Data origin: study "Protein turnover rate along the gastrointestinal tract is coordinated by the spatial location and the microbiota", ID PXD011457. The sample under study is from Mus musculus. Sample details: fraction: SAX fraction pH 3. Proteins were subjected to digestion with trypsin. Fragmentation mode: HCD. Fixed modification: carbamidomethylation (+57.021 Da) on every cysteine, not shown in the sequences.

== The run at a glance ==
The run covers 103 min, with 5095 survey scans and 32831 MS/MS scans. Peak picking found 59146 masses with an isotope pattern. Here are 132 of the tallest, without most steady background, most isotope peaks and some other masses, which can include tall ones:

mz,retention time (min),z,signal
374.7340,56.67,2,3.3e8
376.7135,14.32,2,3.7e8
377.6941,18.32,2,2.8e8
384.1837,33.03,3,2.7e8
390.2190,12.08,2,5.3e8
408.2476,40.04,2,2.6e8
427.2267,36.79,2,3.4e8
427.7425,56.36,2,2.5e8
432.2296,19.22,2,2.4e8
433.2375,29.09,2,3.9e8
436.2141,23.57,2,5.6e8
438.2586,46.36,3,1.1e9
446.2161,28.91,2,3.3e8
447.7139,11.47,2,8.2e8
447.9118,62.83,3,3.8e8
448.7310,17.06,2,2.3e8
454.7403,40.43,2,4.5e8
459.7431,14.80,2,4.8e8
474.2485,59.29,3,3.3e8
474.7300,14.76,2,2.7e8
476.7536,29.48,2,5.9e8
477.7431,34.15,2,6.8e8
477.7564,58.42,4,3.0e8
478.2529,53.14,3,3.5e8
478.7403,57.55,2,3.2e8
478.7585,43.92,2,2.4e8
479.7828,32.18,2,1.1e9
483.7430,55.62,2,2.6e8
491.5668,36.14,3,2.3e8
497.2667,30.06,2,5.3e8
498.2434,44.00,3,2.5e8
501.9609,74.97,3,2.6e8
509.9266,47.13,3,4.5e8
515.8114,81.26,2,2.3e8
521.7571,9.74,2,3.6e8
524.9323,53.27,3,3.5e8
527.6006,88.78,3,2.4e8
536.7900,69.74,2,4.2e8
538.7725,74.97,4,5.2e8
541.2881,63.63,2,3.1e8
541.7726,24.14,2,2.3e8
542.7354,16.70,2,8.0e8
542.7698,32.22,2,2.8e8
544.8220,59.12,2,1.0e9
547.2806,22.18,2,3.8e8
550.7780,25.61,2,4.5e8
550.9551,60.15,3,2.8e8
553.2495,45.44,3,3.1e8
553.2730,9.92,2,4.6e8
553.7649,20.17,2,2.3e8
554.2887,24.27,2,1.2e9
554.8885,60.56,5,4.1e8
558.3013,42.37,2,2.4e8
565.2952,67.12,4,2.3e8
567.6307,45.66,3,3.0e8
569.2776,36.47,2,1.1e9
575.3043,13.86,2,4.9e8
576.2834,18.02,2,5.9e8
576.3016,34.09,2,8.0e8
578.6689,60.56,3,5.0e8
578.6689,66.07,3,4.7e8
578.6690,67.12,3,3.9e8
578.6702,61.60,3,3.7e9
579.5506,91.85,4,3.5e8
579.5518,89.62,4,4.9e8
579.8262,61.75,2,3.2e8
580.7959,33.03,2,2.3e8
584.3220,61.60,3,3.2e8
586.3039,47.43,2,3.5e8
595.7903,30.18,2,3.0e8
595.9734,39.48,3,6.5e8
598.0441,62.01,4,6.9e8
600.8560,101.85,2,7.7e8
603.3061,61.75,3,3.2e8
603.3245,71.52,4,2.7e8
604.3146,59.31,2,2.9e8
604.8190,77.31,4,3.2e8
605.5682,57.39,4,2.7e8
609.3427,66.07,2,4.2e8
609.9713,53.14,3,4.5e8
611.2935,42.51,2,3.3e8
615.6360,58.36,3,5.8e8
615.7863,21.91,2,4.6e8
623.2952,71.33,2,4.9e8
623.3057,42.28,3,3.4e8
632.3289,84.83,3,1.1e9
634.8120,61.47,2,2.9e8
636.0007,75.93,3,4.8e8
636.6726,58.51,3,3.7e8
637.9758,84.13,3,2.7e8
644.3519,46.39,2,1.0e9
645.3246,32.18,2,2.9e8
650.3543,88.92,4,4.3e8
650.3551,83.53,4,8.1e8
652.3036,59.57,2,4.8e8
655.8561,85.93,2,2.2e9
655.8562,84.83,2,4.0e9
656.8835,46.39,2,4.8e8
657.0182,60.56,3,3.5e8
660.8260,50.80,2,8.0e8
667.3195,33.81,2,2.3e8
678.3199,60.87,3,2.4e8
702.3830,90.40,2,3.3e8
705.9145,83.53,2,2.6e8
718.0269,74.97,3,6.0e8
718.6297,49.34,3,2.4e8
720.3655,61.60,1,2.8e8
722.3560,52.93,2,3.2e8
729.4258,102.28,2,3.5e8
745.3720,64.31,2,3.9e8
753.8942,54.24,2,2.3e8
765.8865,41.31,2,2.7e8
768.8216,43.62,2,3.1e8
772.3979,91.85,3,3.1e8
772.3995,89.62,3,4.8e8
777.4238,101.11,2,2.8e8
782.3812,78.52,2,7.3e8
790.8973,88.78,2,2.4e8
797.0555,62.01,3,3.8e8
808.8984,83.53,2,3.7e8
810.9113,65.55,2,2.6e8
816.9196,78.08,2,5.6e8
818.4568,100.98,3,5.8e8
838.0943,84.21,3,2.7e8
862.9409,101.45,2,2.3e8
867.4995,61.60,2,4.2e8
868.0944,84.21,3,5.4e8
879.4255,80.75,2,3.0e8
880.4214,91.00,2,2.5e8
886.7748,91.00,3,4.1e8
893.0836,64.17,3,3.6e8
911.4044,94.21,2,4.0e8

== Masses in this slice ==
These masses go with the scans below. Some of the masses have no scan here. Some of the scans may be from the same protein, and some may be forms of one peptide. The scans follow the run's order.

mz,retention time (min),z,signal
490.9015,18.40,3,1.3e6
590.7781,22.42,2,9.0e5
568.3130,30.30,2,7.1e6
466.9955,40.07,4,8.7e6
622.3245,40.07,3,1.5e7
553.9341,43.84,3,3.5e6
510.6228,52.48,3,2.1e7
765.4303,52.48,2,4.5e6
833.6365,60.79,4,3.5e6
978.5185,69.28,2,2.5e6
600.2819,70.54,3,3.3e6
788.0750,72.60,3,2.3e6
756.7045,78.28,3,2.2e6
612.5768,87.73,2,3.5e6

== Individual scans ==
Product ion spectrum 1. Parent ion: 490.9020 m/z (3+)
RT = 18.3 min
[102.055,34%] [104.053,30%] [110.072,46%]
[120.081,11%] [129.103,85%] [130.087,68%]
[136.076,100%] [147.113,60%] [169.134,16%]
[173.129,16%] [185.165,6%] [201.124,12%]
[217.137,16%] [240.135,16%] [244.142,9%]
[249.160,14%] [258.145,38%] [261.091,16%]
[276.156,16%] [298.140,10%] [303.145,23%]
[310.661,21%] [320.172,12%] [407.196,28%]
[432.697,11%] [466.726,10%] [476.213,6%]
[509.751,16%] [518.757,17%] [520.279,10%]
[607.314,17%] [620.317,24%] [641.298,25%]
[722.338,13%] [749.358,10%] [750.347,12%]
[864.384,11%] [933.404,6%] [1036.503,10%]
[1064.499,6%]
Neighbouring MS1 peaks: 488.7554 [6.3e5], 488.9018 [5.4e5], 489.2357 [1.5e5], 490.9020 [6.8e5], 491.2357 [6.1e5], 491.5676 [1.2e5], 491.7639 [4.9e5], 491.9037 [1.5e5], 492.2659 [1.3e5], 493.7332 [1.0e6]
Sequences that fit: {"YRKGDEDSLMEK": "99%"}
Peaks accounted for:
| m/z | ion |
|---|---|
| 147.113 | y1+ |
| 276.156 | y2+ |
| 407.196 | y3+ |
| 520.279 | y4+ |
| 607.314 | y5+ |
| 722.338 | y6+ |
| 320.172 | b2+ |
| 620.317 | b5+ |
| 310.661 | b5++ |
| 749.358 | b6+ |
| 864.384 | b7+ |
| 432.697 | b7++ |
| 476.213 | b8++ |
| 1064.499 | b9+ |
| 129.103 | y1-H2O+ |
| 130.087 | y1-NH3+ |
| 258.145 | y2-H2O+ |
| 303.145 | b2-NH3+ |
| 244.142 | b4-H2O++ |
| 933.404 | b8-H2O+ |
| 1036.503 | a9+ |
| 173.129 | SL-CO internal |
| 201.124 | SL internal |
| 261.091 | ME internal |
| 102.055 | immonium E |
| 104.053 | immonium M |
| 136.076 | immonium Y |

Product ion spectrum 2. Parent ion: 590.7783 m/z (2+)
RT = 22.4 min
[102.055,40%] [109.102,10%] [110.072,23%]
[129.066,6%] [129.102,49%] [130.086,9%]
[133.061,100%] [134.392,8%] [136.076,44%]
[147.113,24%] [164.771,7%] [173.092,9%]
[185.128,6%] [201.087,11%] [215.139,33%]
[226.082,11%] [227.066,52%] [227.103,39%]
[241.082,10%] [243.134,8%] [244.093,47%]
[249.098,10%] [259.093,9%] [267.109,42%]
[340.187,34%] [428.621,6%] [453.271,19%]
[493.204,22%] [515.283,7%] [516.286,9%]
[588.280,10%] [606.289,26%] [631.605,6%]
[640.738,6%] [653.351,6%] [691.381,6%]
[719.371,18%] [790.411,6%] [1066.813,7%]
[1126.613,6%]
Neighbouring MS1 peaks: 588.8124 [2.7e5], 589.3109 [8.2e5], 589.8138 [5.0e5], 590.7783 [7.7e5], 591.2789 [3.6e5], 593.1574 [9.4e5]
Sequences that fit: {"EHPEILAEEN": "99%"}
Peaks accounted for:
| m/z | ion |
|---|---|
| 133.061 | y1+ |
| 267.109 | b2+ |
| 493.204 | b4+ |
| 606.289 | b5+ |
| 719.371 | b6+ |
| 790.411 | b7+ |
| 244.093 | y2-H2O+ |
| 249.098 | b2-H2O+ |
| 588.280 | b5-H2O+ |
| 102.055 | a1+ |
| 691.381 | a6+ |
| 173.092 | AE-CO internal |
| 185.128 | LA internal |
| 201.087 | AE internal |
| 215.139 | EI-CO internal |
| 227.103 | PE internal |
| 241.082 | EE-H2O internal |
| 243.134 | EI internal |
| 259.093 | EE internal |
| 340.187 | PEI internal |
| 453.271 | PEIL internal |
| 653.351 | PEILAE internal |
| 110.072 | immonium H |

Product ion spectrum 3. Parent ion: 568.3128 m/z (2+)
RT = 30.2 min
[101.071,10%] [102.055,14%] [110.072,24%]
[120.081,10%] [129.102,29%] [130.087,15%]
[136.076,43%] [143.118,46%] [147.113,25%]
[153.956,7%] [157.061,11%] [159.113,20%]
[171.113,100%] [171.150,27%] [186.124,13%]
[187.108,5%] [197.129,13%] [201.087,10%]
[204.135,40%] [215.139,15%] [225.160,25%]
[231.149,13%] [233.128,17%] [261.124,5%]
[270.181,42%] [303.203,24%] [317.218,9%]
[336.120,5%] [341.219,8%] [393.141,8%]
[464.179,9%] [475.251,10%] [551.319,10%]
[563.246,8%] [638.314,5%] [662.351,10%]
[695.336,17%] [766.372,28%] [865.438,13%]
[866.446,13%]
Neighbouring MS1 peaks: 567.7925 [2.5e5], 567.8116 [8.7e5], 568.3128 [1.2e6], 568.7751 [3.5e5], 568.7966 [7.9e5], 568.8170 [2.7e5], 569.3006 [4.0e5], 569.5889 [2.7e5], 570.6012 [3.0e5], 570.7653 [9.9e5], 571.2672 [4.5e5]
Sequences that fit: unassigned

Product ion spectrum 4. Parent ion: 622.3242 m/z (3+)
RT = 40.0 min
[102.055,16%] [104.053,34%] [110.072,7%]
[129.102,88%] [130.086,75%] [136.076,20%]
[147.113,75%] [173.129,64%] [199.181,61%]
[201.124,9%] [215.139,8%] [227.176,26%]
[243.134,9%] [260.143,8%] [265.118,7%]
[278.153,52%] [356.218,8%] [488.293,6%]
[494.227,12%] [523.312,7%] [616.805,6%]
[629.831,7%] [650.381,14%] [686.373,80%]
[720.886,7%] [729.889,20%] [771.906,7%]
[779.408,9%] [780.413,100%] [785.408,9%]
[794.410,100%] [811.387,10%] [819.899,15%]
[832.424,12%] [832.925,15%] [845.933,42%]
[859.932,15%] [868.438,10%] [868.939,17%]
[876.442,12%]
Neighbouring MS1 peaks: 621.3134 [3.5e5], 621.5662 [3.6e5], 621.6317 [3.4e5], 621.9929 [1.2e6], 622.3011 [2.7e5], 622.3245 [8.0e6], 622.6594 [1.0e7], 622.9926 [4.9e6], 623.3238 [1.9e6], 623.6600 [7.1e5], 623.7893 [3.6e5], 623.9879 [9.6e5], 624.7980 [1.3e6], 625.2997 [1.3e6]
Sequences that fit: {"LLEYLRTRPNDSEMK": "99%"}
Peaks accounted for:
| m/z | ion |
|---|---|
| 147.113 | y1+ |
| 278.153 | y2+ |
| 494.227 | y4+ |
| 819.899 | y13++ |
| 876.442 | y14++ |
| 227.176 | b2+ |
| 356.218 | b3+ |
| 523.312 | b8++ |
| 686.373 | b11++ |
| 729.889 | b12++ |
| 794.410 | b13++ |
| 859.932 | b14++ |
| 129.102 | y1-H2O+ |
| 130.086 | y1-NH3+ |
| 260.143 | y2-H2O+ |
| 811.387 | y13-NH3++ |
| 720.886 | b12-H2O++ |
| 785.408 | b13-H2O++ |
| 199.181 | a2+ |
| 215.139 | LE-CO internal |
| 243.134 | LE internal |
| 102.055 | immonium E |
| 104.053 | immonium M |
| 136.076 | immonium Y |

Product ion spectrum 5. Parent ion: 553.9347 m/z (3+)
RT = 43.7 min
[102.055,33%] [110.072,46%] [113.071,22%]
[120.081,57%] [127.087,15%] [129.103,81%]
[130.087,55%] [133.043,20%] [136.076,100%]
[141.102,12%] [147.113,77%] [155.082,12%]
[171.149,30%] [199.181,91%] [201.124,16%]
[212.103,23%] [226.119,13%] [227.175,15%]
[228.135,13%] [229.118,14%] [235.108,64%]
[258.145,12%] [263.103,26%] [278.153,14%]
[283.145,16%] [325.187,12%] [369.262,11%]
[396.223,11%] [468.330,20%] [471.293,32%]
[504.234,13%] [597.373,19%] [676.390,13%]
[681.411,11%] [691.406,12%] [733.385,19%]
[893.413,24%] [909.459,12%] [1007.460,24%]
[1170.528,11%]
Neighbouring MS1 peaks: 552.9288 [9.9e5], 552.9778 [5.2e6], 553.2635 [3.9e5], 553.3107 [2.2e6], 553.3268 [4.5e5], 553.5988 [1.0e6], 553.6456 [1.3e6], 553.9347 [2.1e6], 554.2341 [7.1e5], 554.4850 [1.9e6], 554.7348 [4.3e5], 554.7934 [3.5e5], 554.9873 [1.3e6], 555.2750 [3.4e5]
Sequences that fit: {"LLDFYNCTERAEK selected as M+1": "99%"}
Peaks accounted for:
| m/z | ion |
|---|---|
| 147.113 | y1+ |
| 733.385 | y6+ |
| 893.413 | y7+ |
| 1007.460 | y8+ |
| 504.234 | y8++ |
| 1170.528 | y9+ |
| 227.175 | b2+ |
| 129.103 | y1-H2O+ |
| 130.087 | y1-NH3+ |
| 258.145 | y2-H2O+ |
| 199.181 | a2+ |
| 201.124 | LD-CO internal |
| 229.118 | LD internal |
| 235.108 | DF-CO internal |
| 263.103 | DF internal |
| 102.055 | immonium E |
| 120.081 | immonium F |
| 133.043 | immonium C(cam) |
| 136.076 | immonium Y |

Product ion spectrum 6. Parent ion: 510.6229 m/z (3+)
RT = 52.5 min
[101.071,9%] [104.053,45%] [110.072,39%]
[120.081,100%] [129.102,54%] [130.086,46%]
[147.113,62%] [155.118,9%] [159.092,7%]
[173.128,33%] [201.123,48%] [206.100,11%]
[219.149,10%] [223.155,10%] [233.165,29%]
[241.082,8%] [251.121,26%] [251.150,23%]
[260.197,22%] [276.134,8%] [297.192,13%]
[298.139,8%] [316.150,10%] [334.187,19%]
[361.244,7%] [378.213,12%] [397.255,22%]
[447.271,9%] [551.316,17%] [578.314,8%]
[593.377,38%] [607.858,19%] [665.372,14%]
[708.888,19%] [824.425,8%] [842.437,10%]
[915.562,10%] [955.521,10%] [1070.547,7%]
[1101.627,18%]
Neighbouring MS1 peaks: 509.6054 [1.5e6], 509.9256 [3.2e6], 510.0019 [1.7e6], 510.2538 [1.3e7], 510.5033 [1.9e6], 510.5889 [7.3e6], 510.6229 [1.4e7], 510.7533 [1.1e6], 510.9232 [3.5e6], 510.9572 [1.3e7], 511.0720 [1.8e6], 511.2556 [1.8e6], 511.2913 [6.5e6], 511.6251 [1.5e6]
Sequences that fit: {"LSDIGEGIREVTIK": "99%"}
Peaks accounted for:
| m/z | ion |
|---|---|
| 147.113 | y1+ |
| 260.197 | y2+ |
| 361.244 | y3+ |
| 915.562 | y8+ |
| 1101.627 | y10+ |
| 551.316 | y10++ |
| 607.858 | y11++ |
| 665.372 | y12++ |
| 708.888 | y13++ |
| 201.123 | b2+ |
| 316.150 | b3+ |
| 1070.547 | b10+ |
| 129.102 | y1-H2O+ |
| 130.086 | y1-NH3+ |
| 298.139 | b3-H2O+ |
| 173.128 | a2+ |

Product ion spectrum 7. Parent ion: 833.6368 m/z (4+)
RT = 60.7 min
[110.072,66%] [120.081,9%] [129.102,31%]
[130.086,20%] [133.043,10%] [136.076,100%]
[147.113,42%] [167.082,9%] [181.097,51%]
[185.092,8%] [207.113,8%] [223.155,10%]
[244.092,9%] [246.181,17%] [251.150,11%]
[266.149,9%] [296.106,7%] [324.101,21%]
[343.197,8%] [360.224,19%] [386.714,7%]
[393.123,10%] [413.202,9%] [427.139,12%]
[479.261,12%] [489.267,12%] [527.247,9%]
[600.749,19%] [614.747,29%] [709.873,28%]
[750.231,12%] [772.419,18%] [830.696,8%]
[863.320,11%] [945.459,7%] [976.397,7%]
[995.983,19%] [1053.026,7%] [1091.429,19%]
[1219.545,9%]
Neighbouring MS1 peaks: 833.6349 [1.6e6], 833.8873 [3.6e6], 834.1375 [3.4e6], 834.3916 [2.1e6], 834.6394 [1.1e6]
Sequences that fit: {"YCCEHLLDHITNNQDFRGSAGAPSVENVK": "99%"}
Peaks accounted for:
| m/z | ion |
|---|---|
| 147.113 | y1+ |
| 246.181 | y2+ |
| 360.224 | y3+ |
| 489.267 | y4+ |
| 772.419 | y7+ |
| 386.714 | y7++ |
| 709.873 | y14++ |
| 945.459 | y18++ |
| 995.983 | y19++ |
| 324.101 | b2+ |
| 750.231 | b5+ |
| 863.320 | b6+ |
| 976.397 | b7+ |
| 1091.429 | b8+ |
| 614.747 | b9++ |
| 129.102 | y1-H2O+ |
| 130.086 | y1-NH3+ |
| 343.197 | y3-NH3+ |
| 296.106 | a2+ |
| 167.082 | PS-H2O internal |
| 185.092 | PS internal |
| 223.155 | HL-CO internal |
| 244.092 | QD internal |
| 251.150 | HL internal |
| 413.202 | PSVE internal |
| 427.139 | CEH internal |
| 479.261 | HLLD internal |
| 527.247 | PSVEN internal |
| 110.072 | immonium H |
| 120.081 | immonium F |
| 133.043 | immonium C(cam) |
| 136.076 | immonium Y |

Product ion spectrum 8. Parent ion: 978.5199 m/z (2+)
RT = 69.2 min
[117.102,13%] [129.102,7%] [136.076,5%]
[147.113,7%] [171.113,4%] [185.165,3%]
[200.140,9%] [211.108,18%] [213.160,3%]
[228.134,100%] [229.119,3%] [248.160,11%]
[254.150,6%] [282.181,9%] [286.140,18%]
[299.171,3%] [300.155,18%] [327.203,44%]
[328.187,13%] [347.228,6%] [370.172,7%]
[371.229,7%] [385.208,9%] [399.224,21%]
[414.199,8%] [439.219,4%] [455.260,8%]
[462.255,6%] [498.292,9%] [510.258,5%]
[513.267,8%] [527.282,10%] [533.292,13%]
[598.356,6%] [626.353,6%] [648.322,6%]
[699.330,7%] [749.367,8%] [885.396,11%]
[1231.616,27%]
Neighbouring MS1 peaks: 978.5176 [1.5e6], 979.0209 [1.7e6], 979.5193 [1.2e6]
Sequences that fit: {"VQVLDAVPTNGLTDADVTK": "99%"}
Peaks accounted for:
| m/z | ion |
|---|---|
| 147.113 | y1+ |
| 248.160 | y2+ |
| 347.228 | y3+ |
| 462.255 | y4+ |
| 533.292 | y5+ |
| 648.322 | y6+ |
| 749.367 | y7+ |
| 1231.616 | y12+ |
| 228.134 | b2+ |
| 327.203 | b3+ |
| 626.353 | b6+ |
| 129.102 | y1-H2O+ |
| 211.108 | b2-NH3+ |
| 200.140 | a2+ |
| 598.356 | a6+ |
| 171.113 | AV internal |
| 185.165 | VL-CO internal |
| 213.160 | VL internal |
| 229.119 | LD internal |
| 286.140 | DAV internal |
| 300.155 | LDA internal |
| 328.187 | VLD internal |
| 370.172 | PTNG internal |
| 399.224 | VLDA internal |

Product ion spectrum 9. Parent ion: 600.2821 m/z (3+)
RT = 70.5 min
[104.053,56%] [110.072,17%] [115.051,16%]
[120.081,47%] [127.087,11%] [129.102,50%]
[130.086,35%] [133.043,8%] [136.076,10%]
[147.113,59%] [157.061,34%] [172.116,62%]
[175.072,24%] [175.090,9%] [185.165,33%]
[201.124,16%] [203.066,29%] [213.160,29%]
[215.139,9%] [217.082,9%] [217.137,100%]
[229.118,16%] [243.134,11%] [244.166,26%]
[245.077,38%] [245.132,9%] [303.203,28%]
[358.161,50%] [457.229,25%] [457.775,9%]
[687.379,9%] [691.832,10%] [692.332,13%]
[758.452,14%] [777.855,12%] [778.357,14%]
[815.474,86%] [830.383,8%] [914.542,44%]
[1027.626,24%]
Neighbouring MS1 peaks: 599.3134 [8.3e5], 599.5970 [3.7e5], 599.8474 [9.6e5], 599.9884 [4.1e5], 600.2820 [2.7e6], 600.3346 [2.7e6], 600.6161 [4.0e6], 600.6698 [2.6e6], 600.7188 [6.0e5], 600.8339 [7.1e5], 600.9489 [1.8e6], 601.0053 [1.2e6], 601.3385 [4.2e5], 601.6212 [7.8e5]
Sequences that fit: {"MLGN(deam)GRLEAMCFDGVK": "40%", "anything else": "60%"}
Peaks accounted for:
| m/z | ion |
|---|---|
| 147.113 | y1+ |
| 303.203 | y3+ |
| 691.832 | y12++ |
| 777.855 | y14++ |
| 245.132 | b2+ |
| 129.102 | y1-H2O+ |
| 130.086 | y1-NH3+ |
| 217.137 | a2+ |
| 104.053 | immonium M |
| 120.081 | immonium F |
| 133.043 | immonium C(cam) |
| 692.332 | y12++ M+1 |
| 778.357 | y14++ M+1 |

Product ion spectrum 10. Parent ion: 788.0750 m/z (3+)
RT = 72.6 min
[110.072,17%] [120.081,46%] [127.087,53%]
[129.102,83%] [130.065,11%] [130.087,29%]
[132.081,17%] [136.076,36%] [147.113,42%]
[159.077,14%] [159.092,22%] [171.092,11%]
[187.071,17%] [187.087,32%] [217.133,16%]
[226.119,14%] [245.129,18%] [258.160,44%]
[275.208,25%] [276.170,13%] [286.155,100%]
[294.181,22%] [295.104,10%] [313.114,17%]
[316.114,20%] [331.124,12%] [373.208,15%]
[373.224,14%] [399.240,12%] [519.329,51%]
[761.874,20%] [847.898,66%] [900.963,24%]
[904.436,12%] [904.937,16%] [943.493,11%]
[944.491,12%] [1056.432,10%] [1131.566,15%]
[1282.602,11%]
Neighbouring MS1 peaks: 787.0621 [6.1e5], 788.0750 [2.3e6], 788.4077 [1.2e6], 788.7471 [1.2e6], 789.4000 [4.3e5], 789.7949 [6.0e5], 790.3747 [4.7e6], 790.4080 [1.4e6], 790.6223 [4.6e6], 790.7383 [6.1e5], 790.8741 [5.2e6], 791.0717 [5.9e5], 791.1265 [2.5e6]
Sequences that fit: {"VWIYPEGTRNDNGDLLPFKK": "85%", "anything else": "15%"}
Peaks accounted for:
| m/z | ion |
|---|---|
| 147.113 | y1+ |
| 275.208 | y2+ |
| 519.329 | y4+ |
| 900.963 | y16++ |
| 286.155 | b2+ |
| 399.240 | b3+ |
| 129.102 | y1-H2O+ |
| 130.087 | y1-NH3+ |
| 258.160 | a2+ |
| 159.077 | GT internal |
| 187.071 | EG internal |
| 217.133 | PF-CO internal |
| 245.129 | PF internal |
| 276.170 | FK internal |
| 373.224 | PFK internal |
| 120.081 | immonium F |
| 136.076 | immonium Y |
| 159.092 | immonium W |

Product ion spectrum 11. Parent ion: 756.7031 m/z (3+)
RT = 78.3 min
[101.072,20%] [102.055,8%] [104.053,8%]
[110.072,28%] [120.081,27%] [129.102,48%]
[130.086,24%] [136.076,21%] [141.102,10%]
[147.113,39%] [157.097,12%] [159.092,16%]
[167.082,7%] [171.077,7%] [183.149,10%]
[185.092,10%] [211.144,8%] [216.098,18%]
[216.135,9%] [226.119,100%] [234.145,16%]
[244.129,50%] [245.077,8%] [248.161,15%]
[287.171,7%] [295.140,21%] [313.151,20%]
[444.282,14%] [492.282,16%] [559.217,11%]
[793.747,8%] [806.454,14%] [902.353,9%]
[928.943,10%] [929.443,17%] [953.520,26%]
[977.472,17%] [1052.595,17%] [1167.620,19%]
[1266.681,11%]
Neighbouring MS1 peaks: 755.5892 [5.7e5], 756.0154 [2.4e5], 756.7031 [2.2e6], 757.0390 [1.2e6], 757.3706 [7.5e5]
Sequences that fit: {"GSVAPSQMDEVDVFSRAPFTK": "99%"}
Peaks accounted for:
| m/z | ion |
|---|---|
| 147.113 | y1+ |
| 248.161 | y2+ |
| 492.282 | y4+ |
| 806.454 | y7+ |
| 953.520 | y8+ |
| 1052.595 | y9+ |
| 1167.620 | y10+ |
| 1266.681 | y11+ |
| 928.943 | y16++ |
| 977.472 | y17++ |
| 244.129 | b3+ |
| 129.102 | y1-H2O+ |
| 130.086 | y1-NH3+ |
| 226.119 | b3-H2O+ |
| 216.135 | a3+ |
| 157.097 | PS-CO internal |
| 167.082 | PS-H2O internal |
| 185.092 | PS internal |
| 216.098 | SQ internal |
| 245.077 | DE internal |
| 295.140 | PSQ-H2O internal |
| 313.151 | PSQ internal |
| 559.217 | PSQMD internal |
| 101.072 | immonium Q |
| 102.055 | immonium E |
| 104.053 | immonium M |
| 120.081 | immonium F |
| 929.443 | y16++ M+1 |

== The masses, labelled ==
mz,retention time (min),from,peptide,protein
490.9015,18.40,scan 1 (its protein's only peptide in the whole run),YRKGDEDSLMEK,Dnmbp (rests on one peptide)
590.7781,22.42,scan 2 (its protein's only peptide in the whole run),EHPEILAEEN,Thg1l (rests on one peptide)
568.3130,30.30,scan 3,unknown,-
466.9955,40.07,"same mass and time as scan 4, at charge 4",LLEYLRTRPNDSEMK,Mybbp1a
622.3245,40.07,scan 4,LLEYLRTRPNDSEMK,Mybbp1a
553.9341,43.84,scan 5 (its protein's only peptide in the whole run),LLDFYNCTERAEK selected as M+1,Dnmbp (rests on one peptide)
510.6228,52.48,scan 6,LSDIGEGIREVTIK,Dbt
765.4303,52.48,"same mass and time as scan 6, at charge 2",LSDIGEGIREVTIK,Dbt
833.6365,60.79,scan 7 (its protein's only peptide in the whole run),YCCEHLLDHITNNQDFRGSAGAPSVENVK,Ppm1a (rests on one peptide)
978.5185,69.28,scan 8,VQVLDAVPTNGLTDADVTK,Agpat2
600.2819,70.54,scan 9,MLGN(deam)GRLEAMCFDGVK (only a guess),"Eif1ax, if the peptide is right"
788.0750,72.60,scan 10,VWIYPEGTRNDNGDLLPFKK,Agpat2
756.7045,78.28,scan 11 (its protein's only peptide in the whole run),GSVAPSQMDEVDVFSRAPFTK,Aak1 (rests on one peptide)
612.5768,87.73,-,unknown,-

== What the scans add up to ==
- Scans 1 and 5: 2 peptides of Dynamin-binding protein (Dnmbp, Q6TXD4). These scans cover residues 980-991 and 1131-1143 of its 1580 residues.
- Scans 8 and 10: 2 peptides of 1-acyl-sn-glycerol-3-phosphate acyltransferase beta (Agpat2, Q8K3K7). These scans cover residues 167-186 and 225-243 of its 278 residues.